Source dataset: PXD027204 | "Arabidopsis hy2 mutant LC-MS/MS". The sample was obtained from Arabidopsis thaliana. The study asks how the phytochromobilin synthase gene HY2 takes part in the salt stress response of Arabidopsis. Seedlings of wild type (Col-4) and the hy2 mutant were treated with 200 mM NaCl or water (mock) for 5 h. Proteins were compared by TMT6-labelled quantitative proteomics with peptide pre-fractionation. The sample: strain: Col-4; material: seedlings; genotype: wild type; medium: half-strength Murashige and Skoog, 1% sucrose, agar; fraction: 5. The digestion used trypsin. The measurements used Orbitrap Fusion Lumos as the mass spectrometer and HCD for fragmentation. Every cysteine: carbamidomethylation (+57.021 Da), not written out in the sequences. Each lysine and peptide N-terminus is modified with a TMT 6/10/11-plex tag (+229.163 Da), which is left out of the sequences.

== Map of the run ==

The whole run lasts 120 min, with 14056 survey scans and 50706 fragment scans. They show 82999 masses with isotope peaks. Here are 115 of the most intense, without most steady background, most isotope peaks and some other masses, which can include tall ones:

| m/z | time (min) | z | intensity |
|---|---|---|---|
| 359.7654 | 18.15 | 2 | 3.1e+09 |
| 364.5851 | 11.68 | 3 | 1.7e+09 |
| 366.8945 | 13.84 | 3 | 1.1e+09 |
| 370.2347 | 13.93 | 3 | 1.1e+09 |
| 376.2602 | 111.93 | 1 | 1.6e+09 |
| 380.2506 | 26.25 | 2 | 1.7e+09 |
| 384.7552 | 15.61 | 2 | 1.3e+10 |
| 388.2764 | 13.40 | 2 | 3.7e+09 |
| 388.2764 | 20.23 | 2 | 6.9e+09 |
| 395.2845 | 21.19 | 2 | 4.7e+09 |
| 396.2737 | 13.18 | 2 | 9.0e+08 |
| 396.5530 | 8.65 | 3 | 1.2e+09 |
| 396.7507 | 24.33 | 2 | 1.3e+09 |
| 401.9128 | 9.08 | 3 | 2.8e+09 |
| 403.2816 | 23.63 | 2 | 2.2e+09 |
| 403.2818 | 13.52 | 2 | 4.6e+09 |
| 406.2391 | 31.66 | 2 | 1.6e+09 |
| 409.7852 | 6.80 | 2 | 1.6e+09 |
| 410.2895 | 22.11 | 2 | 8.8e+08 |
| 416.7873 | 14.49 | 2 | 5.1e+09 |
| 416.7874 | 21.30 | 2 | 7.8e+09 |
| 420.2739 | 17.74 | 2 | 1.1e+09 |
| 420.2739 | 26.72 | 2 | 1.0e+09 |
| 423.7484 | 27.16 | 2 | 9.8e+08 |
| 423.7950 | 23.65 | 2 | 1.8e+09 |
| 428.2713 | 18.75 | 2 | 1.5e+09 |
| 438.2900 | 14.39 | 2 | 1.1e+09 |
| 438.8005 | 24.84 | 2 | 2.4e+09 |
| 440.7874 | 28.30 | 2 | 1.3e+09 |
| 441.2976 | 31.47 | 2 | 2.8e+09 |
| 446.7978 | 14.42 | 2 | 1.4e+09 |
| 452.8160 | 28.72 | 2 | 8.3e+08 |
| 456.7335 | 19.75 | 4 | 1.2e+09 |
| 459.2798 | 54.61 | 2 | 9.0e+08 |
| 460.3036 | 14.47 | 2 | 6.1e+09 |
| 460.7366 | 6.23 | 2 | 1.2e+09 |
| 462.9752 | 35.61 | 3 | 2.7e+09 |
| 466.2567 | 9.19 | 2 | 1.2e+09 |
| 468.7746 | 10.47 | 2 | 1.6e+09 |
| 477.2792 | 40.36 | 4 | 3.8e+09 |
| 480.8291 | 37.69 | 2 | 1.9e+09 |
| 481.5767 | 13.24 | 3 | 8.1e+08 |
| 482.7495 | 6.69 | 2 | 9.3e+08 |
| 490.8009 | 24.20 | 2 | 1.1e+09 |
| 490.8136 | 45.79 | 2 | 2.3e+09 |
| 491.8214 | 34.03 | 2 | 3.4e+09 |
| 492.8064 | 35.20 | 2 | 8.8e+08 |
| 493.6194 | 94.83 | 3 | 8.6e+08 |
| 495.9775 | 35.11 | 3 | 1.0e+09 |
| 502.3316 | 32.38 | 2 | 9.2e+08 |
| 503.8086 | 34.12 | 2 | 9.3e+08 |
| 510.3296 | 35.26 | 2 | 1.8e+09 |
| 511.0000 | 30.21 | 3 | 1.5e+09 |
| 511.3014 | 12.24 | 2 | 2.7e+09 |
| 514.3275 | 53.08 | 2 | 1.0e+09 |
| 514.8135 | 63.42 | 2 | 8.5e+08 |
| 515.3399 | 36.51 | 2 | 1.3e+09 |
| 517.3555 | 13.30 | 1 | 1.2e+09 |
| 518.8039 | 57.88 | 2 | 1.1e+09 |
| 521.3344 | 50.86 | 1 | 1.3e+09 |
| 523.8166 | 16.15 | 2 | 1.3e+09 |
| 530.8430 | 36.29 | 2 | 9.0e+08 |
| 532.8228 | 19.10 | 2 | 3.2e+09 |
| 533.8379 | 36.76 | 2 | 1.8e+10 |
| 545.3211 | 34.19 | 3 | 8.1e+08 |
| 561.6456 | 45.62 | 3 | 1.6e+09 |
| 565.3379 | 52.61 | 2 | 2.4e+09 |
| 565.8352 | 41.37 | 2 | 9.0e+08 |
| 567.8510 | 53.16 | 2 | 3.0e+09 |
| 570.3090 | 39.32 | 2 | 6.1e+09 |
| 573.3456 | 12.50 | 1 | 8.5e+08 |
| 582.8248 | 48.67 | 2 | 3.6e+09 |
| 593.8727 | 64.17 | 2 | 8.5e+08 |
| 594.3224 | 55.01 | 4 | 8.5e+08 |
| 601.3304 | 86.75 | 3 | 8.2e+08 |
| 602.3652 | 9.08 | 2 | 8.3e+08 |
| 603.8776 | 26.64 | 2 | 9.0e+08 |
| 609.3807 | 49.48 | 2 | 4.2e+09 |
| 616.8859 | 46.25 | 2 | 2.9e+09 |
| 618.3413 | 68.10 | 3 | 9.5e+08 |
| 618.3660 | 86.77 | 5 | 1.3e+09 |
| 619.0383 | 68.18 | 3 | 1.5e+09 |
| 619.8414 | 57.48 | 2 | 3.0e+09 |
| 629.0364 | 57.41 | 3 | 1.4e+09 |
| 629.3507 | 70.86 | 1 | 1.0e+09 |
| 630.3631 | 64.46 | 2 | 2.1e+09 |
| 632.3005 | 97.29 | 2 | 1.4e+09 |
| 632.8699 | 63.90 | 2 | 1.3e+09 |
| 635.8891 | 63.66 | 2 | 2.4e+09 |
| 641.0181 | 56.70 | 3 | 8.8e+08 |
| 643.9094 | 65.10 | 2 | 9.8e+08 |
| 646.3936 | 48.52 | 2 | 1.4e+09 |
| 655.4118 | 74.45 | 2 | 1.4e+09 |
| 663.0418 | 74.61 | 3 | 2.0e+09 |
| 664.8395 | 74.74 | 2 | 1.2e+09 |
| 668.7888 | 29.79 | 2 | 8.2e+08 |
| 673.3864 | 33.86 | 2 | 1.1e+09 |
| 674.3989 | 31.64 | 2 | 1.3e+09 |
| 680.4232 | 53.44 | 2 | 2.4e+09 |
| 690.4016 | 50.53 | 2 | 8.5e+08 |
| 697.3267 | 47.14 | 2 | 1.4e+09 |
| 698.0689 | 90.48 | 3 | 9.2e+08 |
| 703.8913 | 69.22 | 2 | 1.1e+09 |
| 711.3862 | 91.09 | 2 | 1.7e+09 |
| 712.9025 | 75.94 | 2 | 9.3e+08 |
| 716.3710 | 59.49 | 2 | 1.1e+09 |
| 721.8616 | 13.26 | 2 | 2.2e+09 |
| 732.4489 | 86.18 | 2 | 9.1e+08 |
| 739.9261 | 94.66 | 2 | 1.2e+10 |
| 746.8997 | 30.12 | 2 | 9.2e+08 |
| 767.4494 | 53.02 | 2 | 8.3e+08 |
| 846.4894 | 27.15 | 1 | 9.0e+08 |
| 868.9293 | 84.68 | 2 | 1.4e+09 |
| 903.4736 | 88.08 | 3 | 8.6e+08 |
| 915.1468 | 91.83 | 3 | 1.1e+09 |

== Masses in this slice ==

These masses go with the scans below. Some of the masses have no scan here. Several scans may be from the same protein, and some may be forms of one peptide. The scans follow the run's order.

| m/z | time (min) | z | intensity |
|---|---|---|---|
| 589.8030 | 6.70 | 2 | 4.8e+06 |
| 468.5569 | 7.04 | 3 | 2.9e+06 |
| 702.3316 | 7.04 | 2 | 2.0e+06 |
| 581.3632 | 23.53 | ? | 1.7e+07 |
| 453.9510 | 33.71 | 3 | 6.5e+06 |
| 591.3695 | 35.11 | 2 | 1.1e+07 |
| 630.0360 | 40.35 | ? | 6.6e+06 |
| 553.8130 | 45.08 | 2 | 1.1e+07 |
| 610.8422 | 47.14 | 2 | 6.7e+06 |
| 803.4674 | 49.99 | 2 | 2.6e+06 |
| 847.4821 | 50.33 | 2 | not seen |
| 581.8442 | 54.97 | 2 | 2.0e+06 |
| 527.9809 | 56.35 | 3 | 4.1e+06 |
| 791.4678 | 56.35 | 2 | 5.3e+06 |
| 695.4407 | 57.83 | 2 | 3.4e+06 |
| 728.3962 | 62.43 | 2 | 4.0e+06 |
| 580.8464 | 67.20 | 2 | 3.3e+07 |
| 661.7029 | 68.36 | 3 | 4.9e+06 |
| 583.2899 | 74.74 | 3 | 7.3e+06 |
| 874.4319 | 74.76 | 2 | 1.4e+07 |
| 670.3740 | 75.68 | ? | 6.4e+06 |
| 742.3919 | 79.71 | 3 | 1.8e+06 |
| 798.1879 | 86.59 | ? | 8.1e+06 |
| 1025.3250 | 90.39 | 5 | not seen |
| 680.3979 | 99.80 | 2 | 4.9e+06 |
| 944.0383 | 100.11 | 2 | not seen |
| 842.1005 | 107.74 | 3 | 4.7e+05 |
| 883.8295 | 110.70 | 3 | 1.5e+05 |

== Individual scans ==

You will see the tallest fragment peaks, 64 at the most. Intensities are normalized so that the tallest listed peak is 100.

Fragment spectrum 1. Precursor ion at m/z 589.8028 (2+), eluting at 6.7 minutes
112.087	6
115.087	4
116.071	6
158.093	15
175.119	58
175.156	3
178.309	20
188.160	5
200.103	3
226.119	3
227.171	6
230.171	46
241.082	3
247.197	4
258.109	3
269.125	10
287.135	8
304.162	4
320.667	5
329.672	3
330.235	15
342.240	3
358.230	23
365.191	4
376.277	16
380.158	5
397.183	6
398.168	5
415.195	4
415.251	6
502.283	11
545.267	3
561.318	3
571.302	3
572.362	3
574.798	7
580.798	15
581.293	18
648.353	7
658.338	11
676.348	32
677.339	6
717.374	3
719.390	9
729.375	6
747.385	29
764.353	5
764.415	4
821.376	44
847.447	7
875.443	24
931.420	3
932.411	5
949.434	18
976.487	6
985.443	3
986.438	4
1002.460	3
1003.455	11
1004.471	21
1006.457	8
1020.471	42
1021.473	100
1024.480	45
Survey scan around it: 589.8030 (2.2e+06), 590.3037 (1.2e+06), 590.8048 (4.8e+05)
What each peak is: 175.119 -> y1+ +R, 304.162 -> y2+ +E, 764.353 -> y7+, 821.376 -> y8+ +G, 358.230 -> b1+ +Q, 415.251 -> b2+ +G, 502.283 -> b3+ +S, 676.348 -> b5+ +SS, 747.385 -> b6+ +A, 875.443 -> b7+ +Q, 158.093 -> y1-NH3+, 287.135 -> y2-NH3+, 415.195 -> y3-NH3+, 571.302 -> b4-H2O+, 658.338 -> b5-H2O+, 729.375 -> b6-H2O+, 330.235 -> a1+, 648.353 -> a5+, 719.390 -> a6+, 847.447 -> a7+, 580.798 -> p-H2O++, 581.293 -> p-NH3++, 200.103 -> int. AQ, 258.109 -> int. QE, 112.087 -> imm. R-NH3, 230.171 -> whole tag
Shortlist:
#1 QGSSSAQER: 99%
From: Protein CELLULOSE SYNTHASE INTERACTIVE 1 (CSI1, F4IIM1)

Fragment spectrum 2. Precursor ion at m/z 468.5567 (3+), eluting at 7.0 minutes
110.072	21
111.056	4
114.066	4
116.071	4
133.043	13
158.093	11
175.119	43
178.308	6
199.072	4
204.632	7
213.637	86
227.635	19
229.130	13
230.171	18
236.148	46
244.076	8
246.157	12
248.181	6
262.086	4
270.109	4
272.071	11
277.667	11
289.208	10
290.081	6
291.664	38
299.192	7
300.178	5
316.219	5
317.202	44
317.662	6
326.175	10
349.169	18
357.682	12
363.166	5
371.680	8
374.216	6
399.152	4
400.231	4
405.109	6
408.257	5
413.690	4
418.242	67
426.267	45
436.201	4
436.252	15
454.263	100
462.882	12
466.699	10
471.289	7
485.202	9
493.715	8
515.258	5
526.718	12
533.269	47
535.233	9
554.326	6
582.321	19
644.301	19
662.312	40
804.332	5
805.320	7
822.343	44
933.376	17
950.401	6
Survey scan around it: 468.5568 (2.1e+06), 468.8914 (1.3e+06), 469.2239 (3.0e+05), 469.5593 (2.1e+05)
What each peak is: 175.119 -> y1+ +R, 246.157 -> y2+ +A, 418.242 -> y4+ +TA, 533.269 -> y5+ +D, 662.312 -> y6+ +E, 822.343 -> y7+ +C, 950.401 -> y8+ +Q, 317.202 -> b1+ +S, 454.263 -> b2+ +H, 227.635 -> b2++, 582.321 -> b3+ +Q, 291.664 -> b3++, 371.680 -> b4++ +C, 436.201 -> b5++ +E, 493.715 -> b6++ +D, 158.093 -> y1-NH3+, 229.130 -> y2-NH3+, 400.231 -> y4-H2O+, 515.258 -> y5-H2O+, 644.301 -> y6-H2O+, 804.332 -> y7-H2O+, 805.320 -> y7-NH3+, 933.376 -> y8-NH3+, 466.699 -> y8-H2O++, 436.252 -> b2-H2O+, 363.166 -> b4-NH3++, 485.202 -> b6-NH3++, 535.233 -> b7-H2O++, 289.208 -> a1+, 426.267 -> a2+, 554.326 -> a3+, 462.882 -> p-NH3+++, 262.086 -> int. CE-CO, 272.071 -> int. CE-H2O, 290.081 -> int. CE, 405.109 -> int. CED, 110.072 -> imm. H, 133.043 -> imm. C(cam), 230.171 -> whole tag
Shortlist:
#1 SHQCEDTAAR: 99%
From: Protein CELLULOSE SYNTHASE INTERACTIVE 1 (CSI1, F4IIM1)

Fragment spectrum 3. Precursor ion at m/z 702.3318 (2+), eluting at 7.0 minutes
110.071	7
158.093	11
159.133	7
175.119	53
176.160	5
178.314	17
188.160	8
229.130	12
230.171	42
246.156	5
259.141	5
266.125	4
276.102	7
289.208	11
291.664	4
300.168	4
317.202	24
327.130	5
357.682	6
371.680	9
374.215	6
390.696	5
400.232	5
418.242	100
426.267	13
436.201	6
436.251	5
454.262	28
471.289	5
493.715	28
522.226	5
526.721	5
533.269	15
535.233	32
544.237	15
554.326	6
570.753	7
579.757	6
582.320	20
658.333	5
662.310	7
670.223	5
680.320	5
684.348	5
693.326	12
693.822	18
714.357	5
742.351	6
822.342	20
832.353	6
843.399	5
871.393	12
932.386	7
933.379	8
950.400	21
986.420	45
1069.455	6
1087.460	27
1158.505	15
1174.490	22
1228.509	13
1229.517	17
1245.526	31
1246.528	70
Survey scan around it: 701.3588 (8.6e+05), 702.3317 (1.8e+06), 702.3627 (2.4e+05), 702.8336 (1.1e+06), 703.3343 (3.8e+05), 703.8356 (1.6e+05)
The same neutral mass as scan 2, in a different charge state and at about the same time. Recurring here: that scan's b6++, y1+, y2+, y4+, y5+, y6+, y7+ and y8+.
What each peak is: 175.119 -> y1+ +R, 246.156 -> y2+ +A, 418.242 -> y4+ +TA, 533.269 -> y5+ +D, 662.310 -> y6+ +E, 822.342 -> y7+ +C, 950.400 -> y8+ +Q, 317.202 -> b1+ +S, 454.262 -> b2+ +H, 582.320 -> b3+ +Q, 742.351 -> b4+ +C, 871.393 -> b5+ +E, 436.201 -> b5++, 986.420 -> b6+ +D, 493.715 -> b6++, 1087.460 -> b7+ +T, 544.237 -> b7++, 1158.505 -> b8+ +A, 579.757 -> b8++, 158.093 -> y1-NH3+, 229.130 -> y2-NH3+, 300.168 -> y3-NH3+, 400.232 -> y4-H2O+, 932.386 -> y8-H2O+, 933.379 -> y8-NH3+, 436.251 -> b2-H2O+, 1069.455 -> b7-H2O+, 535.233 -> b7-H2O++, 570.753 -> b8-H2O++, 289.208 -> a1+, 426.267 -> a2+, 554.326 -> a3+, 714.357 -> a4+, 843.399 -> a5+, 693.326 -> p-H2O++, 693.822 -> p-NH3++, 266.125 -> int. HQ, 110.071 -> imm. H, 230.171 -> whole tag
Shortlist:
#1 SHQCEDTAAR: 99%
From: Protein CELLULOSE SYNTHASE INTERACTIVE 1 (CSI1, F4IIM1)

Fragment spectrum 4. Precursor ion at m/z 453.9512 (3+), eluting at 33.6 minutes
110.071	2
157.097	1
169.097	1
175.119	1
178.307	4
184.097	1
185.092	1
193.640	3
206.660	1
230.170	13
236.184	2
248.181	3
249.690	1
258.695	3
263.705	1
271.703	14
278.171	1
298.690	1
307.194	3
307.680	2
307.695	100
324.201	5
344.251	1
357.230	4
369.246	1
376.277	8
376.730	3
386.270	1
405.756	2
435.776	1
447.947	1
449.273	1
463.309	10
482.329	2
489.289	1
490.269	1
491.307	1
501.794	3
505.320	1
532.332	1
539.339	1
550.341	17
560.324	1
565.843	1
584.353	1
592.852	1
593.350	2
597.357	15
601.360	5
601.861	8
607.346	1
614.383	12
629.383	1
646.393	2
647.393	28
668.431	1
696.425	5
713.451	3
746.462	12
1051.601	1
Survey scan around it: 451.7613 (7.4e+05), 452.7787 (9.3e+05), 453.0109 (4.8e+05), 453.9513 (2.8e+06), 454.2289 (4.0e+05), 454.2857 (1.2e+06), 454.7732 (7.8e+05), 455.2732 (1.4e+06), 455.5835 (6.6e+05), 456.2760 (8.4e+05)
What each peak is: 376.277 -> y1+ +K, 463.309 -> y2+ +S, 550.341 -> y3+ +S, 647.393 -> y4+ +P, 324.201 -> y4++, 746.462 -> y5+ +V, 386.270 -> b1+ +R, 193.640 -> b1++, 614.383 -> b3+ +ID, 307.695 -> b3++, 713.451 -> b4+ +V, 357.230 -> b4++, 405.756 -> b5++ +P, 449.273 -> b6++ +S, 532.332 -> y3-H2O+, 629.383 -> y4-H2O+, 482.329 -> b2-NH3+, 597.357 -> b3-NH3+, 298.690 -> b3-H2O++, 696.425 -> b4-NH3+, 447.947 -> p-H2O+++, 157.097 -> int. PS-CO, 185.092 -> int. PS, 230.170 -> whole tag
Shortlist:
#1 RIDVPSSK: 99%
From: hypothetical protein (AT9943_LOCUS2835, A0A7G2DXR5)

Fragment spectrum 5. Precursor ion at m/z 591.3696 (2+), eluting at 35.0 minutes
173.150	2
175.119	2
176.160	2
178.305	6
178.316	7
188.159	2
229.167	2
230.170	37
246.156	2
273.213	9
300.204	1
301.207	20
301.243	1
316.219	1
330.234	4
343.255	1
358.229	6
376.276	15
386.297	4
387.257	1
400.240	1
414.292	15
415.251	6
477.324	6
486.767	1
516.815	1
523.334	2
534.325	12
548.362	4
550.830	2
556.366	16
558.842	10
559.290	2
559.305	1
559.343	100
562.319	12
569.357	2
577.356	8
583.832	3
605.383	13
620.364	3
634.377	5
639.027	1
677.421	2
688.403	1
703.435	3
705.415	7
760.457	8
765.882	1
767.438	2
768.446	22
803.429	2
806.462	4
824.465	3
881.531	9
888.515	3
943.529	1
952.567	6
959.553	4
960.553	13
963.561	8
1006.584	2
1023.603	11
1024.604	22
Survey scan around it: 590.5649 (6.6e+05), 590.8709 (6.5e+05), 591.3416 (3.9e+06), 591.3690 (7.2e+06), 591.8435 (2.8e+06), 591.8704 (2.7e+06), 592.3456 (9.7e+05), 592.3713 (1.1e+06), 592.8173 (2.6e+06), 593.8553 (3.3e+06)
What each peak is: 376.276 -> y1+ +K, 477.324 -> y2+ +T, 548.362 -> y3+ +A, 605.383 -> y4+ +G, 768.446 -> y5+ +Y, 881.531 -> y6+ +I, 301.207 -> b1+ +A, 414.292 -> b2+ +I, 577.356 -> b3+ +Y, 634.377 -> b4+ +G, 705.415 -> b5+ +A, 806.462 -> b6+ +T, 559.343 -> b3-H2O+, 273.213 -> a1+, 386.297 -> a2+, 677.421 -> a5+, 230.170 -> whole tag
Shortlist:
#1 AIYGATK: 99%
From: Acid beta-fructofuranosidase 3, vacuolar (BFRUCT3, Q43348)

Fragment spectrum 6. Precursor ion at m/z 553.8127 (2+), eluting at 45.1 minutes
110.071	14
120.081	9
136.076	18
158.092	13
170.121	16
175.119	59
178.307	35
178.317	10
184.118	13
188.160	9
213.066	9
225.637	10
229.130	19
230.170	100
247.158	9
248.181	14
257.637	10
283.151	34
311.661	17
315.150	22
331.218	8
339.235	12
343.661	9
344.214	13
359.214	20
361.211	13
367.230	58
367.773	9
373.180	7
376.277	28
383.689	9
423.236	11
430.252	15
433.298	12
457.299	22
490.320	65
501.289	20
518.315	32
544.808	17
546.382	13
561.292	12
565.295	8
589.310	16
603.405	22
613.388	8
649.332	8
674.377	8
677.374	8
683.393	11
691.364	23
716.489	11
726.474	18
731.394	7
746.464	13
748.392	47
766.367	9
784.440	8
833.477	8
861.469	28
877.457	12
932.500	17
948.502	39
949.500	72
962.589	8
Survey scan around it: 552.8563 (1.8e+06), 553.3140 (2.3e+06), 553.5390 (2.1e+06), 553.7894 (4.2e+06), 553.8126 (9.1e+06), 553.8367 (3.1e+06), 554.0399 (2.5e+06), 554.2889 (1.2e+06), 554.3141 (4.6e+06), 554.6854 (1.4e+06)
What each peak is: 175.119 -> y1+ +R, 677.374 -> y6+, 359.214 -> b1+ +E, 430.252 -> b2+ +A, 691.364 -> b4+ +FN, 748.392 -> b5+ +G, 861.469 -> b6+ +I, 932.500 -> b7+ +A, 158.092 -> y1-NH3+, 229.130 -> y2-NH3+, 331.218 -> a1+, 833.477 -> a6+, 544.808 -> p-H2O++, 120.081 -> imm. F, 230.170 -> whole tag
Shortlist:
#1 EAFNGIAR: 95%
From: Heme A synthase COX15 (COX15, Q9FKT8)

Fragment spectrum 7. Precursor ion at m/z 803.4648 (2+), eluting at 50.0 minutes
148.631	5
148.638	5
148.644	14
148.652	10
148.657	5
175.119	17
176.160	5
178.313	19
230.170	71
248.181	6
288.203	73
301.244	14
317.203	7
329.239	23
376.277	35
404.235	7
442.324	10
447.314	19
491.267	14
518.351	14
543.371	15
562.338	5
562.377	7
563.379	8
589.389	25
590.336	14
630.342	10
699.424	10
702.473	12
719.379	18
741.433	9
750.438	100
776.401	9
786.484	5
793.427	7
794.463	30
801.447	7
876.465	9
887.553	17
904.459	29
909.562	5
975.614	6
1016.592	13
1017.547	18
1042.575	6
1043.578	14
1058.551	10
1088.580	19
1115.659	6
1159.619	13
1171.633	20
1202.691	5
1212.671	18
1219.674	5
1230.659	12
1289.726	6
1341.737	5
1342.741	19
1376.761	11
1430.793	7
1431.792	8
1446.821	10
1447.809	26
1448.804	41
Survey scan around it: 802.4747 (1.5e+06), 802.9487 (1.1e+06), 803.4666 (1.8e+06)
What each peak is: 376.277 -> y1+ +K, 447.314 -> y2+ +A, 518.351 -> y3+ +A, 589.389 -> y4+ +A, 702.473 -> y5+ +I, 887.553 -> y7+ +GQ, 1016.592 -> y8+ +E, 1115.659 -> y9+ +V, 1202.691 -> y10+ +S, 1289.726 -> y11+ +S, 317.203 -> b1+ +S, 404.235 -> b2+ +S, 491.267 -> b3+ +S, 590.336 -> b4+ +V, 719.379 -> b5+ +E, 776.401 -> b6+ +G, 904.459 -> b7+ +Q, 1017.547 -> b8+ +I, 1088.580 -> b9+ +A, 1159.619 -> b10+ +A, 1230.659 -> b11+ +A, 562.338 -> a4+, 876.465 -> a7+, 794.463 -> p-H2O++, 230.170 -> whole tag
Shortlist:
#1 SSSVEGQIAAAK: 99%
From: Protein CELLULOSE SYNTHASE INTERACTIVE 1 (CSI1, F4IIM1)

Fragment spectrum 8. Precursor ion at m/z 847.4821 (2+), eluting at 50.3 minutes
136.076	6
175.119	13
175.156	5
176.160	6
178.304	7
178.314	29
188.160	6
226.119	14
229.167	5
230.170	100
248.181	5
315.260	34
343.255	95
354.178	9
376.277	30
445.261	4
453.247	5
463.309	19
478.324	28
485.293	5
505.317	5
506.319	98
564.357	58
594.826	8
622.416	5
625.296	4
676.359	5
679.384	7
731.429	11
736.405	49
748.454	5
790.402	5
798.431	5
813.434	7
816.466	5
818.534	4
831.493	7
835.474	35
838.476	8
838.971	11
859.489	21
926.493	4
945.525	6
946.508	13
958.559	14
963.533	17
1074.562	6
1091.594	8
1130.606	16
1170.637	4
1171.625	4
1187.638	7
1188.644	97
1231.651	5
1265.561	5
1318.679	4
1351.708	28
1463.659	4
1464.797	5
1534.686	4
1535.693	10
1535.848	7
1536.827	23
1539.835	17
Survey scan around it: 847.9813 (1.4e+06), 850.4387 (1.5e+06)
What each peak is: 376.277 -> y1+ +K, 463.309 -> y2+ +S, 564.357 -> y3+ +T, 679.384 -> y4+ +D, 736.405 -> y5+ +G, 835.474 -> y6+ +V, 963.533 -> y7+ +Q, 1091.594 -> y8+ +Q, 1188.644 -> y9+ +P, 594.826 -> y9++, 1351.708 -> y10+ +Y, 676.359 -> y10++, 343.255 -> b1+ +L, 506.319 -> b2+ +Y, 731.429 -> b4+ +PQ, 859.489 -> b5+ +Q, 958.559 -> b6+ +V, 1130.606 -> b8+ +GD, 1231.651 -> b9+ +T, 1318.679 -> b10+ +S, 945.525 -> y7-H2O+, 946.508 -> y7-NH3+, 1074.562 -> y8-NH3+, 1170.637 -> y9-H2O+, 1171.625 -> y9-NH3+, 315.260 -> a1+, 478.324 -> a2+, 831.493 -> a5+, 838.476 -> p-H2O++, 838.971 -> p-NH3++, 226.119 -> int. PQ, 354.178 -> int. PQQ, 453.247 -> int. PQQV, 625.296 -> int. PQQVGD, 136.076 -> imm. Y, 230.170 -> whole tag
Shortlist:
#1 LYPQQVGDTSK: 99%
From: Indole-3-acetaldehyde oxidase (AAO2, Q7G192)

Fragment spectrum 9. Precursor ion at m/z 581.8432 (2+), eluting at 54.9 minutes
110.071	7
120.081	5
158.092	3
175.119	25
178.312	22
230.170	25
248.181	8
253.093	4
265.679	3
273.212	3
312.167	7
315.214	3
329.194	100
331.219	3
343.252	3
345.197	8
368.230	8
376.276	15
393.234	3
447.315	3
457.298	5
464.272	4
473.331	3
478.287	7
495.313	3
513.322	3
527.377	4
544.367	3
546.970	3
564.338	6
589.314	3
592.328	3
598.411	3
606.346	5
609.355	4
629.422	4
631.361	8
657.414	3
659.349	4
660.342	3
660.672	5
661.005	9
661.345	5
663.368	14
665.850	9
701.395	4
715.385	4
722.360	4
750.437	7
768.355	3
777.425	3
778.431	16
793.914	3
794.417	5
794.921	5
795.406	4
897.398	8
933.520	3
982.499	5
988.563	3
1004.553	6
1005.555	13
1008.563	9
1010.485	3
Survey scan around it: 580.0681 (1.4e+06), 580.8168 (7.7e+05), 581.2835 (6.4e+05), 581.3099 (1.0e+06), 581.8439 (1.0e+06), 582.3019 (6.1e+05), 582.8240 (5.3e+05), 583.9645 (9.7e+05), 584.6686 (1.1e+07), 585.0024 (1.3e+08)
What each peak is: 175.119 -> y1+ +R, 777.425 -> y7+, 631.361 -> b5+, 778.431 -> b6+ +F, 988.563 -> b8+ +PL, 158.092 -> y1-NH3+, 368.230 -> y3-NH3+, 659.349 -> y6-NH3+, 750.437 -> a6+, 120.081 -> imm. F, 230.170 -> whole tag
Shortlist:
#1 GVTSGFPLR: 98%
From: Multifunctional methyltransferase subunit TRM112 homolog A (TRM112A, Q8LFJ5)

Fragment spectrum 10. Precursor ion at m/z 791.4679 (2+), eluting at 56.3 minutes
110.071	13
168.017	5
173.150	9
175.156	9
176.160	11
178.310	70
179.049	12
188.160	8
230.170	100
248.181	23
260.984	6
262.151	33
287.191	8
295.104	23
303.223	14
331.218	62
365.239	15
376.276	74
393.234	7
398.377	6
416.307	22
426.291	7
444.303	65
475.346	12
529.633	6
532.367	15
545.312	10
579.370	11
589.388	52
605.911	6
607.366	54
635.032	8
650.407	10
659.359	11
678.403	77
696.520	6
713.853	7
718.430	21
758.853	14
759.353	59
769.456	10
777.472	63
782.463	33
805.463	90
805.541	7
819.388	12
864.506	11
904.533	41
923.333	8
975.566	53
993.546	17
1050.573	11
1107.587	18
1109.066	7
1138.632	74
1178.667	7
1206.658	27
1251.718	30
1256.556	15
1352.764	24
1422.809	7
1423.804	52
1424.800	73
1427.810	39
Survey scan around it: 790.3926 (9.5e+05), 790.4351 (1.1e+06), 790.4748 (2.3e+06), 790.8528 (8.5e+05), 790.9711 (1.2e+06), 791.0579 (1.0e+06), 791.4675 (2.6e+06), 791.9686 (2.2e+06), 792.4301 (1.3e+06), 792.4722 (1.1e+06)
What each peak is: 376.276 -> y1+ +K, 475.346 -> y2+ +V, 532.367 -> y3+ +G, 589.388 -> y4+ +G, 718.430 -> y5+ +E, 805.463 -> y6+ +S, 904.533 -> y7+ +V, 975.566 -> y8+ +A, 1138.632 -> y9+ +Y, 1251.718 -> y10+ +I, 331.218 -> b1+ +T, 444.303 -> b2+ +I, 607.366 -> b3+ +Y, 678.403 -> b4+ +A, 777.472 -> b5+ +V, 864.506 -> b6+ +S, 993.546 -> b7+ +E, 1050.573 -> b8+ +G, 1107.587 -> b9+ +G, 1206.658 -> b10+ +V, 426.291 -> b2-H2O+, 303.223 -> a1+, 416.307 -> a2+, 579.370 -> a3+, 650.407 -> a4+, 1178.667 -> a10+, 782.463 -> p-H2O++, 230.170 -> whole tag
Shortlist:
#1 TIYAVSEGGVK: 99%
From: Protein CELLULOSE SYNTHASE INTERACTIVE 1 (CSI1, F4IIM1)

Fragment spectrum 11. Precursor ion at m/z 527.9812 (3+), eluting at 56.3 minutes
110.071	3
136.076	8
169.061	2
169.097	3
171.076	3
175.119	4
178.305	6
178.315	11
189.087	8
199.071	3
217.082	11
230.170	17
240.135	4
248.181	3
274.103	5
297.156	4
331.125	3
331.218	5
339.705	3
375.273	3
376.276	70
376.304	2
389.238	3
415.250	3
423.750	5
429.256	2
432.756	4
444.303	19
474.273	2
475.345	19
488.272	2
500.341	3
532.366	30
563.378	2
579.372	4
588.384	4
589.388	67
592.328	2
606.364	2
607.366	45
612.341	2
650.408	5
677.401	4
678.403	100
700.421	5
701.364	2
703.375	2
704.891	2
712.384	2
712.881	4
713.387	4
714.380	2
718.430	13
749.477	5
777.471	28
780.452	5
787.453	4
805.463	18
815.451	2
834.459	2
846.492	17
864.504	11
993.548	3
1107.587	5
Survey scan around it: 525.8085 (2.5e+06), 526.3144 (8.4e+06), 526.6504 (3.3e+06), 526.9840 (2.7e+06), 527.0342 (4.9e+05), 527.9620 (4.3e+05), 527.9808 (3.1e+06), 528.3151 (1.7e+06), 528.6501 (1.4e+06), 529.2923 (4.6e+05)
Same neutral mass as scan 10, in a different charge state and at about the same time. Shared peaks include that scan's b7+, b9+, y1+, y2+, y3+, y4+, y5+ and y6+.
What each peak is: 376.276 -> y1+ +K, 475.345 -> y2+ +V, 532.366 -> y3+ +G, 589.388 -> y4+ +G, 718.430 -> y5+ +E, 805.463 -> y6+ +S, 331.218 -> b1+ +T, 444.303 -> b2+ +I, 607.366 -> b3+ +Y, 678.403 -> b4+ +A, 777.471 -> b5+ +V, 864.504 -> b6+ +S, 993.548 -> b7+ +E, 1107.587 -> b9+ +GG, 700.421 -> y5-H2O+, 787.453 -> y6-H2O+, 846.492 -> b6-H2O+, 579.372 -> a3+, 650.408 -> a4+, 749.477 -> a5+, 189.087 -> int. SE-CO, 199.071 -> int. SE-H2O, 217.082 -> int. SE, 274.103 -> int. SEG, 331.125 -> int. SEGG, 136.076 -> imm. Y, 230.170 -> whole tag
Shortlist:
#1 TIYAVSEGGVK: 99%
From: Protein CELLULOSE SYNTHASE INTERACTIVE 1 (CSI1, F4IIM1)

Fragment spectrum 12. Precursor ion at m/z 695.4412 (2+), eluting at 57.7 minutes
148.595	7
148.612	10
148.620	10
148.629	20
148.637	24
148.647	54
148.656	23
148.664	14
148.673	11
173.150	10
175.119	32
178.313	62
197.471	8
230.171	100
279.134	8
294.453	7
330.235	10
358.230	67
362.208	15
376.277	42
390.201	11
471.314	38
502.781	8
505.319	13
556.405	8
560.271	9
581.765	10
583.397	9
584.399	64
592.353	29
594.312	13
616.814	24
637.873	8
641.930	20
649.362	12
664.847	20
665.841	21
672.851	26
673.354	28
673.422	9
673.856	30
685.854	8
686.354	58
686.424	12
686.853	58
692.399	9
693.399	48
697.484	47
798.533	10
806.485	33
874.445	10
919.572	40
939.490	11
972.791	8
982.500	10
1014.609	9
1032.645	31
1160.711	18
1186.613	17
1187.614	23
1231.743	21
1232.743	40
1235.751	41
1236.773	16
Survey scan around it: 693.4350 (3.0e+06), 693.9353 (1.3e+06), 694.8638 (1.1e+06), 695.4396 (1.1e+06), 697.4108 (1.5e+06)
What each peak is: 376.277 -> y1+ +K, 505.319 -> y2+ +E, 592.353 -> y3+ +S, 693.399 -> y4+ +T, 806.485 -> y5+ +I, 919.572 -> y6+ +L, 1032.645 -> y7+ +L, 358.230 -> b1+ +Q, 471.314 -> b2+ +L, 584.399 -> b3+ +L, 697.484 -> b4+ +I, 798.533 -> b5+ +T, 1014.609 -> b7+ +SE, 330.235 -> a1+, 556.405 -> a3+, 230.171 -> whole tag
Shortlist:
#1 QLLITSEK: 99%
From: Alanine aminotransferase 1, mitochondrial (ALAAT1, F4I7I0)

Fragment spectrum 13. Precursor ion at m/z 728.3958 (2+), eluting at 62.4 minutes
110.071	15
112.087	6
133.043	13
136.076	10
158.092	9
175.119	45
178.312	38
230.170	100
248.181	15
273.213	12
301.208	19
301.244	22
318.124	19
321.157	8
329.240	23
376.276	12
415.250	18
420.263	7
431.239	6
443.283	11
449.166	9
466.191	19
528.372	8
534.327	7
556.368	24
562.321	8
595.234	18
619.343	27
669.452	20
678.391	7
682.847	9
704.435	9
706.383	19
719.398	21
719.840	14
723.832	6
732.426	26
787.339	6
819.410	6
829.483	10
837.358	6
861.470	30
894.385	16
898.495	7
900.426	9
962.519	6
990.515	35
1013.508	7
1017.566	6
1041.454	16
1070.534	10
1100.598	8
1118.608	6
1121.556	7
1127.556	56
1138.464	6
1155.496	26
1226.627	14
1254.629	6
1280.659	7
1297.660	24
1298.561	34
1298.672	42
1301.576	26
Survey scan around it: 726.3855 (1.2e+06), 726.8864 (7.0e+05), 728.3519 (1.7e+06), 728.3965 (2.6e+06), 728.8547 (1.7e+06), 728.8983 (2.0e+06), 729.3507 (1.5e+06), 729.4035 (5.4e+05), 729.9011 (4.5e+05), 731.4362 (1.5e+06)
What each peak is: 175.119 -> y1+ +R, 787.339 -> y6+, 900.426 -> y7+ +L, 1013.508 -> y8+ +I, 1070.534 -> y9+ +G, 1127.556 -> y10+ +G, 329.240 -> b1+ +V, 443.283 -> b3+ +GG, 556.368 -> b4+ +I, 669.452 -> b5+ +L, 829.483 -> b6+ +C, 1017.566 -> b8+ +TS, 1118.608 -> b9+ +T, 158.092 -> y1-NH3+, 321.157 -> y2-NH3+, 1100.598 -> b9-H2O+, 301.244 -> a1+, 528.372 -> a4+, 719.398 -> p-H2O++, 112.087 -> imm. R-NH3, 133.043 -> imm. C(cam), 136.076 -> imm. Y, 230.170 -> whole tag
Shortlist:
#1 VGGILCTSTYR: 99%
From: Biotin--protein ligase 1, chloroplastic (HCS1, Q9SL92)
Likely also present: ANFGIEEMCR/2 at m/z 728.35, with 415.250 -> b2+, 466.191 -> y3+, 562.321 -> b3+, 595.234 -> y4+, 619.343 -> b4+, 732.426 -> b5+, 837.358 -> y6+, 861.470 -> b6+, 894.385 -> y7+, 990.515 -> b7+, 1041.454 -> y8+, 1121.556 -> b8+, 1155.496 -> y9+

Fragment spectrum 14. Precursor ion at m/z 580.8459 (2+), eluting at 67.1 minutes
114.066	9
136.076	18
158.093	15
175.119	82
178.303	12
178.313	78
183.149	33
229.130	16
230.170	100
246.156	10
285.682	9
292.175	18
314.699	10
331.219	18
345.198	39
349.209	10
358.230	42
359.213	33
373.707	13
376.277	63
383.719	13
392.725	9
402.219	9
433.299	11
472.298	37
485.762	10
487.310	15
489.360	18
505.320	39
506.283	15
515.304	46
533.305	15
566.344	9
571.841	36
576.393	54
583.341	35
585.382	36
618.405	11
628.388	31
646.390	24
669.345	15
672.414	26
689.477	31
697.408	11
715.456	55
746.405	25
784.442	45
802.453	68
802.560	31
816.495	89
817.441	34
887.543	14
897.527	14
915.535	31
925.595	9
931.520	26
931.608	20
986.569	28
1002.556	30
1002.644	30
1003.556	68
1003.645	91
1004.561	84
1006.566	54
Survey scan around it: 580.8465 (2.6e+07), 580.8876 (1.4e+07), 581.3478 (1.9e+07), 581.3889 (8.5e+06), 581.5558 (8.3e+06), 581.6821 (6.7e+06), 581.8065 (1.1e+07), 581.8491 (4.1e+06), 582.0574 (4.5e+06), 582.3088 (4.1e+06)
What each peak is: 175.119 -> y1+ +R, 246.156 -> y2+ +A, 533.305 -> y5+ +SSL, 646.390 -> y6+ +L, 816.495 -> y8+ +GI, 345.198 -> b1+ +D, 402.219 -> b2+ +G, 515.304 -> b3+ +I, 628.388 -> b4+ +L, 802.453 -> b6+ +SS, 915.535 -> b7+ +L, 986.569 -> b8+ +A, 158.093 -> y1-NH3+, 229.130 -> y2-NH3+, 697.408 -> b5-H2O+, 784.442 -> b6-H2O+, 897.527 -> b7-H2O+, 487.310 -> a3+, 887.543 -> a7+, 571.841 -> p-H2O++, 230.170 -> whole tag
Shortlist:
#1 DGILSSLAR: 99%
From: Alanine aminotransferase 1, mitochondrial (ALAAT1, F4I7I0)
Likely also present: QPQYAPLPIEK/3 at m/z 581.35, with 376.277 -> y1+, 505.320 -> y2+, 583.341 -> b3+, 618.405 -> y3+, 715.456 -> y4+, 746.405 -> b4+, 817.441 -> b5+, 925.595 -> y6+

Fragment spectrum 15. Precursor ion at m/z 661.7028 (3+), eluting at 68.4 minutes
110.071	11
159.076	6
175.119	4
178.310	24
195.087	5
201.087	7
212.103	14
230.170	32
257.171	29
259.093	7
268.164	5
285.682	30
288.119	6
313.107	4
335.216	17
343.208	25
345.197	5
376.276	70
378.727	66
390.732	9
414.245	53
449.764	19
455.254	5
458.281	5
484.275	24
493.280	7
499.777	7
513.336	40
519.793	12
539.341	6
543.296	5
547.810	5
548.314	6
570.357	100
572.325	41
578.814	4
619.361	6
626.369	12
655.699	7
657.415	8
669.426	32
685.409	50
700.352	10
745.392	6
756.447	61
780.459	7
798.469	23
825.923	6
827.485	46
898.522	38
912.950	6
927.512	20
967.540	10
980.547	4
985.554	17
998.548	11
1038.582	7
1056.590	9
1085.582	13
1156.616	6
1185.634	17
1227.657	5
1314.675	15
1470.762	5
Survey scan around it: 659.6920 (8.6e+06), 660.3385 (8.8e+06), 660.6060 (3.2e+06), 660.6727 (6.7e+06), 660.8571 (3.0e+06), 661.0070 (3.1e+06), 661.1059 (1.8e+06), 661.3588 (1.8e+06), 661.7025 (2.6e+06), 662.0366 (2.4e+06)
What each peak is: 376.276 -> y1+ +K, 513.336 -> y2+ +H, 257.171 -> y2++, 570.357 -> y3+ +G, 285.682 -> y3++, 669.426 -> y4+ +V, 335.216 -> y4++, 798.469 -> y5+ +E, 927.512 -> y6+ +E, 998.548 -> y7+ +A, 499.777 -> y7++, 1085.582 -> y8+ +S, 543.296 -> y8++, 1156.616 -> y9+ +A, 578.814 -> y9++, 1227.657 -> y10+ +A, 345.197 -> b1+ +D, 458.281 -> b2+ +L, 572.325 -> b3+ +N, 685.409 -> b4+ +L, 756.447 -> b5+ +A, 827.485 -> b6+ +A, 898.522 -> b7+ +A, 985.554 -> b8+ +S, 1056.590 -> b9+ +A, 1185.634 -> b10+ +E, 1314.675 -> b11+ +E, 1470.762 -> b13+ +VG, 780.459 -> y5-H2O+, 390.732 -> y5-H2O++, 455.254 -> y6-H2O++, 980.547 -> y7-H2O+, 967.540 -> b8-H2O+, 1038.582 -> b9-H2O+, 657.415 -> a4+, 655.699 -> p-H2O+++, 159.076 -> int. AS, 195.087 -> int. GH, 201.087 -> int. AE, 259.093 -> int. EE, 288.119 -> int. SAE, 110.071 -> imm. H, 230.170 -> whole tag
Shortlist:
#1 DLNLAAASAEEVGHK: 99%
From: Probable 3-hydroxyisobutyrate dehydrogenase, mitochondrial (At4g20930, Q9SUC0)

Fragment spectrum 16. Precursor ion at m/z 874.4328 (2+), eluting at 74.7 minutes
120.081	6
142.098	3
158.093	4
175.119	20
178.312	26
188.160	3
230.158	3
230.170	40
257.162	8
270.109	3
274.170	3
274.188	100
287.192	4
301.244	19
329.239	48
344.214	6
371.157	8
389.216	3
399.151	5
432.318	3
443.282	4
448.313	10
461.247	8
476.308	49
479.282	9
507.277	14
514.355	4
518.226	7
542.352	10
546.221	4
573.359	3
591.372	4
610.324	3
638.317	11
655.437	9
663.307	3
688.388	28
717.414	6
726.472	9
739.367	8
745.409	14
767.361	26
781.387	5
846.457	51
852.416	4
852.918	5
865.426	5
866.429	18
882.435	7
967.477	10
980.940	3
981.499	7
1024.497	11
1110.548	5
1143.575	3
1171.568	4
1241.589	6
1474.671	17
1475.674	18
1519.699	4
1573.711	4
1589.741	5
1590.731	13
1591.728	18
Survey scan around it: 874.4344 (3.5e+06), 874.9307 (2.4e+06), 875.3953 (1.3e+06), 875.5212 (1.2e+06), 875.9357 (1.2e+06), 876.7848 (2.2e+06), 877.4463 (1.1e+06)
What each peak is: 175.119 -> y1+ +R, 274.188 -> y2+ +V, 389.216 -> y3+ +D, 781.387 -> y7+, 882.435 -> y8+ +T, 981.499 -> y9+ +V, 1110.548 -> y10+ +E, 1241.589 -> y11+ +M, 287.192 -> b1+ +G, 344.214 -> b2+ +G, 507.277 -> b3+ +Y, 638.317 -> b4+ +M, 767.361 -> b5+ +E, 866.429 -> b6+ +V, 967.477 -> b7+ +T, 1024.497 -> b8+ +G, 1171.568 -> b9+ +F, 1474.671 -> b12+ +TSD, 158.093 -> y1-NH3+, 257.162 -> y2-NH3+, 479.282 -> a3+, 610.324 -> a4+, 739.367 -> a5+, 1143.575 -> a9+, 865.426 -> p-H2O++, 120.081 -> imm. F, 230.170 -> whole tag, 1475.674 -> b12+ iso1
Shortlist:
#1 GGYMEVTGFTSDVR: 99%
From: Alanine aminotransferase 1, mitochondrial (ALAAT1, F4I7I0) (or a close relative)

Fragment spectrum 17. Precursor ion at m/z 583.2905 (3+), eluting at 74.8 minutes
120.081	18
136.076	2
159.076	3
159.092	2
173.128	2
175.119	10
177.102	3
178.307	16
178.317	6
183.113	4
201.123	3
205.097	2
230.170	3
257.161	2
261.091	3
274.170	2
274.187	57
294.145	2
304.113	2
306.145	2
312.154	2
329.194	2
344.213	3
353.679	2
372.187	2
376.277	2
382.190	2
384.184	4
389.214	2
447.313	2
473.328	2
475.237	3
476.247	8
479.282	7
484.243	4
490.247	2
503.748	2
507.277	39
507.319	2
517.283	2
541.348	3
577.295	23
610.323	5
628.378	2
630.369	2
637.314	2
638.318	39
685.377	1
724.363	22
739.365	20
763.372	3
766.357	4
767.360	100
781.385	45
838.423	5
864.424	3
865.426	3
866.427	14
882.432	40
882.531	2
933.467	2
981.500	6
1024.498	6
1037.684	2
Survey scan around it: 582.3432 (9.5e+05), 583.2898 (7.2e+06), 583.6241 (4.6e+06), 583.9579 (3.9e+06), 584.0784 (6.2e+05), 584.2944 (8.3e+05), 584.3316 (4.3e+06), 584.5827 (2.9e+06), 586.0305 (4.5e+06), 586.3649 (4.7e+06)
The same neutral mass as scan 16, in a different charge state and at about the same time. The peaks in common include that scan's b6+, b8+, y1+, y2+, y3+, y7+, y8+ and y9+.
What each peak is: 175.119 -> y1+ +R, 274.187 -> y2+ +V, 389.214 -> y3+ +D, 476.247 -> y4+ +S, 577.295 -> y5+ +T, 724.363 -> y6+ +F, 781.385 -> y7+ +G, 882.432 -> y8+ +T, 981.500 -> y9+ +V, 344.213 -> b2+ +GG, 507.277 -> b3+ +Y, 638.318 -> b4+ +M, 767.360 -> b5+ +E, 866.427 -> b6+ +V, 1024.498 -> b8+ +TG, 257.161 -> y2-NH3+, 372.187 -> y3-NH3+, 353.679 -> y6-H2O++, 763.372 -> y7-H2O+, 382.190 -> y7-H2O++, 864.424 -> y8-H2O+, 479.282 -> a3+, 610.323 -> a4+, 739.365 -> a5+, 159.076 -> int. TG, 173.128 -> int. VT-CO, 177.102 -> int. GF-CO, 183.113 -> int. VT-H2O, 201.123 -> int. VT, 205.097 -> int. GF, 261.091 -> int. ME, 304.113 -> int. TSD, 306.145 -> int. TGF, 120.081 -> imm. F, 136.076 -> imm. Y, 230.170 -> whole tag, 865.426 -> y8-H2O+ iso1
Shortlist:
#1 GGYMEVTGFTSDVR: 99%
From: Alanine aminotransferase 1, mitochondrial (ALAAT1, F4I7I0) (or a close relative)

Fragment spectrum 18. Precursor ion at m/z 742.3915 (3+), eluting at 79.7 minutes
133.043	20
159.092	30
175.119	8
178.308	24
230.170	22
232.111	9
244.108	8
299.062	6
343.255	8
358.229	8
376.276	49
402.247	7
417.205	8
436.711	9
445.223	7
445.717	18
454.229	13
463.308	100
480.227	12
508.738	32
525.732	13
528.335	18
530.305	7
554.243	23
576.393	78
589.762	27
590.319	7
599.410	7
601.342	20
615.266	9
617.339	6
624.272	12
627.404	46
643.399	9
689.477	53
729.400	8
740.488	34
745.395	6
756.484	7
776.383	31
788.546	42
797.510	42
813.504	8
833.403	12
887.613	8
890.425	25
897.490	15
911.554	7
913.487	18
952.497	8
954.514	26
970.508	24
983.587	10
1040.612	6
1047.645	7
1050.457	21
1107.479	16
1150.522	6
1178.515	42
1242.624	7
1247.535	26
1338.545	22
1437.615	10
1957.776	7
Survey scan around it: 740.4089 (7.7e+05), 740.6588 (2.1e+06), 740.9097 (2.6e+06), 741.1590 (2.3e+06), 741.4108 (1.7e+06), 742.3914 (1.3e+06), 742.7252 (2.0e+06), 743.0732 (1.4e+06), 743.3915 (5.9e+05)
What each peak is: 376.276 -> y1+ +K, 463.308 -> y2+ +S, 576.393 -> y3+ +L, 689.477 -> y4+ +L, 788.546 -> y5+ +V, 887.613 -> y6+ +V, 1047.645 -> y7+ +C, 343.255 -> b1+ +L, 590.319 -> b3+ +SC, 776.383 -> b5+ +GE, 833.403 -> b6+ +G, 890.425 -> b7+ +G, 1050.457 -> b8+ +C, 1107.479 -> b9+ +G, 1178.515 -> b10+ +A, 1338.545 -> b11+ +C, 1437.615 -> b12+ +V, 1150.522 -> a10+, 133.043 -> imm. C(cam), 230.170 -> whole tag
Shortlist:
#1 LSCGEGGCGACVVLLSK: 99%
From: Indole-3-acetaldehyde oxidase (AAO2, Q7G192)

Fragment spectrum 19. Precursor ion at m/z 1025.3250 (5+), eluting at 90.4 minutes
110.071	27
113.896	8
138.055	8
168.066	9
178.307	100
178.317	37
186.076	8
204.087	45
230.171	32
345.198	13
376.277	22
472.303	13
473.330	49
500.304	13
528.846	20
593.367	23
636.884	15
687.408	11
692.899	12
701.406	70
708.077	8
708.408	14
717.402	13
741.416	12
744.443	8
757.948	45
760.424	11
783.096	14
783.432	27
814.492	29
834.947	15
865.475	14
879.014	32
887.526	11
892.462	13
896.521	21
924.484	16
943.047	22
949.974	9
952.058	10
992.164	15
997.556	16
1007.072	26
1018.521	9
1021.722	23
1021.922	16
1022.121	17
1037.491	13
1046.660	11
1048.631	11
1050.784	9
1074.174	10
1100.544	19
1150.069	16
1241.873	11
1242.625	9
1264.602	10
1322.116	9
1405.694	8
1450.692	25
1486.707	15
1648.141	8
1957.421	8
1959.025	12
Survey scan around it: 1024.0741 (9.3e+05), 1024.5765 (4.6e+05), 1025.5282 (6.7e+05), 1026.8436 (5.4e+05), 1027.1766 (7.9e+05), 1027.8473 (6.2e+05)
What each peak is: 376.277 -> y1+ +K, 473.330 -> y2+ +P, 924.484 -> y5+ +YCQ, 834.947 -> y10++, 892.462 -> y11++ +D, 949.974 -> y12++ +D, 1100.544 -> y15++ +SVD, 1150.069 -> y16++ +V, 1264.602 -> y18++ +ND, 1322.116 -> y19++ +D, 1450.692 -> y22++ +GSI, 472.303 -> b4++, 528.846 -> b5++ +L, 593.367 -> b6++ +E, 636.884 -> b7++ +S, 701.406 -> b8++ +E, 757.948 -> b9++ +I, 814.492 -> b10++ +L, 879.014 -> b11++ +E, 943.047 -> b12++ +Q, 1007.072 -> b13++ +Q, 717.402 -> b14+++ +H, 692.899 -> b8-NH3++, 110.071 -> imm. H, 230.171 -> whole tag
Shortlist:
#1 KLENLESEILEQQHAGSIDNDVSVDDDKNASDYCQPK as its M+2 isotope: 98%
From: hypothetical protein (AT9943_LOCUS2835, A0A7G2DXR5)

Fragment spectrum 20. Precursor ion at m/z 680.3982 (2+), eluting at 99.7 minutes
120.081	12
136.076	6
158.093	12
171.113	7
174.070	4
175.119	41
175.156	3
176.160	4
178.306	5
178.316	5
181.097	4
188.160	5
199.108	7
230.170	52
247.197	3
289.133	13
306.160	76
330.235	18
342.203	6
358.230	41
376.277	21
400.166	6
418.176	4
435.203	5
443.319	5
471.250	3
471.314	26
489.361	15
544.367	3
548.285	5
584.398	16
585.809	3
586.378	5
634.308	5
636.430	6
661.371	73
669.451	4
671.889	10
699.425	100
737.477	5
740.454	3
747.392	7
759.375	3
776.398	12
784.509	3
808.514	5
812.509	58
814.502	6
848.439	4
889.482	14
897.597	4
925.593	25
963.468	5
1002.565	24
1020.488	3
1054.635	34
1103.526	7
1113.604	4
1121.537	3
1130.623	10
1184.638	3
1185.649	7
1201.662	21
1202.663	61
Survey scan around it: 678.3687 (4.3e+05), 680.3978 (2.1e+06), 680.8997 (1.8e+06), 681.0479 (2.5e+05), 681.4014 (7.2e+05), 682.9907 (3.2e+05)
What each peak is: 175.119 -> y1+ +R, 306.160 -> y2+ +M, 435.203 -> y3+ +E, 548.285 -> y4+ +I, 661.371 -> y5+ +L, 776.398 -> y6+ +D, 889.482 -> y7+ +L, 1002.565 -> y8+ +L, 358.230 -> b1+ +Q, 471.314 -> b2+ +L, 584.398 -> b3+ +L, 699.425 -> b4+ +D, 812.509 -> b5+ +L, 925.593 -> b6+ +I, 1054.635 -> b7+ +E, 158.093 -> y1-NH3+, 289.133 -> y2-NH3+, 418.176 -> y3-NH3+, 759.375 -> y6-NH3+, 330.235 -> a1+, 443.319 -> a2+, 784.509 -> a5+, 897.597 -> a6+, 671.889 -> p-NH3++, 342.203 -> int. LLD, 230.170 -> whole tag
Shortlist:
#1 QLLDLIEMR: 99%
From: Protein CELLULOSE SYNTHASE INTERACTIVE 1 (CSI1, F4IIM1)
Likely also present: MGESITDGTLATFLK/3 at m/z 681.38, with 376.277 -> y1+, 489.361 -> y2+, 634.308 -> b4+, 636.430 -> y3+, 737.477 -> y4+, 747.392 -> b5+, 808.514 -> y5+, 848.439 -> b6+, 963.468 -> b7+, 1020.488 -> b8+, 1121.537 -> b9+

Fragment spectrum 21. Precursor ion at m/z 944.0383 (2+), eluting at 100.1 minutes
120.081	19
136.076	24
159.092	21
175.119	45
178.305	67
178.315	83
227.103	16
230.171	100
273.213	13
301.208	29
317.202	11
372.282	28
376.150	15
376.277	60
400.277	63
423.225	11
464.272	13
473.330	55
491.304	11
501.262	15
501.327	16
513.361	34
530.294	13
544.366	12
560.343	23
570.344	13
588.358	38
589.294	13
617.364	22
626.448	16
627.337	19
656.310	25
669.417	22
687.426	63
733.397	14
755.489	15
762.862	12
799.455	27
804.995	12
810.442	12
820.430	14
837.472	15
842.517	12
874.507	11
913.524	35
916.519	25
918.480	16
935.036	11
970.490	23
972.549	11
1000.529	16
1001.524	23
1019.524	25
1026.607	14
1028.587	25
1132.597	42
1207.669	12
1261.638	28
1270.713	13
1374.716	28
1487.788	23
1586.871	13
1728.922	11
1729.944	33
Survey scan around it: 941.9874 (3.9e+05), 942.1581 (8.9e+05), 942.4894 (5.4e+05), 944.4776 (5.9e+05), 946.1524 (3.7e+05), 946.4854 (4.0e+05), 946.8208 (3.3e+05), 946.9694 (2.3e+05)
What each peak is: 175.119 -> y1+ +R, 617.364 -> y5+, 916.519 -> y8+ +GIE, 1132.597 -> y10+ +SE, 1261.638 -> y11+ +E, 1374.716 -> y12+ +L, 1487.788 -> y13+ +I, 1586.871 -> y14+ +V, 301.208 -> b1+ +A, 400.277 -> b2+ +V, 513.361 -> b3+ +I, 626.448 -> b4+ +L, 755.489 -> b5+ +E, 842.517 -> b6+ +S, 1028.587 -> b8+ +EG, 1270.713 -> b10+ +IE, 273.213 -> a1+, 372.282 -> a2+, 935.036 -> p-H2O++, 230.171 -> whole tag
Shortlist:
#1 AVILESEGIELITDR: 99%
From: Protein CELLULOSE SYNTHASE INTERACTIVE 1 (CSI1, F4IIM1)

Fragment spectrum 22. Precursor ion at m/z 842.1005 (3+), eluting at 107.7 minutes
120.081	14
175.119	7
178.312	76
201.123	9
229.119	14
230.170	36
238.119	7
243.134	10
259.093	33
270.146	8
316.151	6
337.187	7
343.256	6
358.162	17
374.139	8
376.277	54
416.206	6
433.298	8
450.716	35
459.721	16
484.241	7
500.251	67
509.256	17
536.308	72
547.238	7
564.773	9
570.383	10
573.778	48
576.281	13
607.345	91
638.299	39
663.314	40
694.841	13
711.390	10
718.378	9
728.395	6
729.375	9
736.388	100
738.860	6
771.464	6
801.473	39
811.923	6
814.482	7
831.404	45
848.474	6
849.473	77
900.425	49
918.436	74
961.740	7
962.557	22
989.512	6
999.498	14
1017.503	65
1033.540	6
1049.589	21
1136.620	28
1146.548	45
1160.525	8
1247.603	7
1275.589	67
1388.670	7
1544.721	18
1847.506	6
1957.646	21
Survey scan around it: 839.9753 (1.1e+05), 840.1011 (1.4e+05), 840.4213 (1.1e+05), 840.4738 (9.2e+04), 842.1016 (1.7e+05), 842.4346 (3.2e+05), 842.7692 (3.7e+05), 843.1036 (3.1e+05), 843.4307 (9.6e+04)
What each peak is: 376.277 -> y1+ +K, 536.308 -> y2+ +C, 607.345 -> y3+ +A, 736.388 -> y4+ +E, 849.473 -> y5+ +L, 962.557 -> y6+ +L, 1049.589 -> y7+ +S, 1136.620 -> y8+ +S, 576.281 -> b2+ +WC, 663.314 -> b3+ +S, 831.404 -> b5+ +PA, 918.436 -> b6+ +S, 1017.503 -> b7+ +V, 1146.548 -> b8+ +E, 1275.589 -> b9+ +E, 1388.670 -> b10+ +L, 718.378 -> y4-H2O+, 900.425 -> b6-H2O+, 999.498 -> b7-H2O+, 1544.721 -> b12-H2O+, 989.512 -> a7+, 1247.603 -> a9+, 201.123 -> int. LS, 229.119 -> int. VE, 243.134 -> int. EL, 259.093 -> int. EE, 316.151 -> int. SVE, 358.162 -> int. VEE, 484.241 -> int. PASVE, 230.170 -> whole tag
Shortlist:
#1 WCSPASVEELSSLLEACK: 99%
From: Indole-3-acetaldehyde oxidase (AAO2, Q7G192)

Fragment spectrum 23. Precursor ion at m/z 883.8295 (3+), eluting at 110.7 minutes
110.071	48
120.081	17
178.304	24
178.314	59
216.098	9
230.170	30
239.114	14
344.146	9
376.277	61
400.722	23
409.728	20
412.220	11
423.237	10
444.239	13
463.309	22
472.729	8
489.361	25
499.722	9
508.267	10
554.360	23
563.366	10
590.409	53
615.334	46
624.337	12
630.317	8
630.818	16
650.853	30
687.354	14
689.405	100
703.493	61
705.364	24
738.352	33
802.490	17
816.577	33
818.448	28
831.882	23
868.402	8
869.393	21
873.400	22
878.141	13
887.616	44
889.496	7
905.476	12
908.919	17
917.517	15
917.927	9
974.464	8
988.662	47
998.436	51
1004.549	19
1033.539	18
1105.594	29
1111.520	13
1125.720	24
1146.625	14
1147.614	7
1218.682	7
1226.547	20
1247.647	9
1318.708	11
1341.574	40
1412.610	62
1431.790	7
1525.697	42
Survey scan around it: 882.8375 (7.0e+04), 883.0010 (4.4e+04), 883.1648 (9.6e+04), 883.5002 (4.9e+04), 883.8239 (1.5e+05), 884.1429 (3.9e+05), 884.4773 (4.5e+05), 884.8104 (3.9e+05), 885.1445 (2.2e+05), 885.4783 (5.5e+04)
What each peak is: 376.277 -> y1+ +K, 463.309 -> y2+ +S, 689.405 -> y4+ +PE, 802.490 -> y5+ +L, 917.517 -> y6+ +D, 1004.549 -> y7+ +S, 1105.594 -> y8+ +T, 1218.682 -> y9+ +L, 705.364 -> b5+, 818.448 -> b6+ +I, 905.476 -> b7+ +S, 1033.539 -> b8+ +Q, 1146.625 -> b9+ +L, 1318.708 -> b11+ +TA, 1431.790 -> b12+ +L, 687.354 -> b5-H2O+, 230.170 -> whole tag
Shortlist:
#1 SDTATISQLTALLTSDLPESK: 99%
From: Protein CELLULOSE SYNTHASE INTERACTIVE 1 (CSI1, F4IIM1)

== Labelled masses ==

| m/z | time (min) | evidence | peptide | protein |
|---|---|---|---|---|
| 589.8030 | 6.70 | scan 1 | QGSSSAQER | CSI1 |
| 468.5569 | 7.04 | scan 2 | SHQCEDTAAR | CSI1 |
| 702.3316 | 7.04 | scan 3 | SHQCEDTAAR | CSI1 |
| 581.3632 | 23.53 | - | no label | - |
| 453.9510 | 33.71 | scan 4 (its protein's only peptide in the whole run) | RIDVPSSK | hypothetical protein (A0A7G2DXR5) (rests on one peptide) |
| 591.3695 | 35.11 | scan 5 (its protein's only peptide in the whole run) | AIYGATK | BFRUCT3 (rests on one peptide) |
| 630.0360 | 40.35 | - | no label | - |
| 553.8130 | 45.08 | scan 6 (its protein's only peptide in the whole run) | EAFNGIAR | COX15 (rests on one peptide) |
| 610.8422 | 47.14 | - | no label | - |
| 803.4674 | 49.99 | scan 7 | SSSVEGQIAAAK | CSI1 |
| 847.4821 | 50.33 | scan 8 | LYPQQVGDTSK | AAO2 |
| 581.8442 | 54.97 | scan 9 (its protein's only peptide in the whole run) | GVTSGFPLR | TRM112A (rests on one peptide) |
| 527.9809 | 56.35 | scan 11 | TIYAVSEGGVK | CSI1 |
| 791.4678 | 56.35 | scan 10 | TIYAVSEGGVK | CSI1 |
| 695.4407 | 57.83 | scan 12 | QLLITSEK | ALAAT1 |
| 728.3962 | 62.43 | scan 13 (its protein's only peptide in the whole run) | VGGILCTSTYR | HCS1 (rests on one peptide) |
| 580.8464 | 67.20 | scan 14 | DGILSSLAR | ALAAT1 |
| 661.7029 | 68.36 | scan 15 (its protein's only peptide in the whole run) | DLNLAAASAEEVGHK | At4g20930 (rests on one peptide) |
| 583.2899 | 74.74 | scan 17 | GGYMEVTGFTSDVR | ALAAT1 (or a close relative) |
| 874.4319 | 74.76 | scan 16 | GGYMEVTGFTSDVR | ALAAT1 (or a close relative) |
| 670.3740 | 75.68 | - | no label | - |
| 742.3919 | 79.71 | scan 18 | LSCGEGGCGACVVLLSK | AAO2 |
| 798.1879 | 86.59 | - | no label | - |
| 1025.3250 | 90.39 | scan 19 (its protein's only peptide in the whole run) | KLENLESEILEQQHAGSIDNDVSVDDDKNASDYCQPK as its M+2 isotope | hypothetical protein (A0A7G2DXR5) (rests on one peptide) |
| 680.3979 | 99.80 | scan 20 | QLLDLIEMR | CSI1 |
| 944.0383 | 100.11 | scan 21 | AVILESEGIELITDR | CSI1 |
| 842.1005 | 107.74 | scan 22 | WCSPASVEELSSLLEACK | AAO2 |
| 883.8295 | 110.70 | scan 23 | SDTATISQLTALLTSDLPESK | CSI1 |

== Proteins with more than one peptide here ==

- Scans 1, 2, 3, 7, 10, 11, 20, 21 and 23: 7 peptides of Protein CELLULOSE SYNTHASE INTERACTIVE 1 (CSI1, F4IIM1). These scans cover residues 72-80, 86-94, 158-180, 608-628, 1045-1059 and 1753-1762 of its 2150 residues.
- Scans 4 and 19: 2 peptides of hypothetical protein (AT9943_LOCUS2835, A0A7G2DXR5). These scans cover residues 19-55 and 228-235 of its 797 residues.
- Scans 8, 18 and 22: 3 peptides of Indole-3-acetaldehyde oxidase (AAO2, Q7G192). These scans cover residues 40-56, 222-239 and 702-712 of its 1321 residues.
- Scans 12, 14, 16 and 17: 3 peptides of Alanine aminotransferase 1, mitochondrial (ALAAT1, F4I7I0). These scans cover residues 218-225, 370-383 and 426-434 of its 543 residues. 1 of the peptides could also come from a close relative.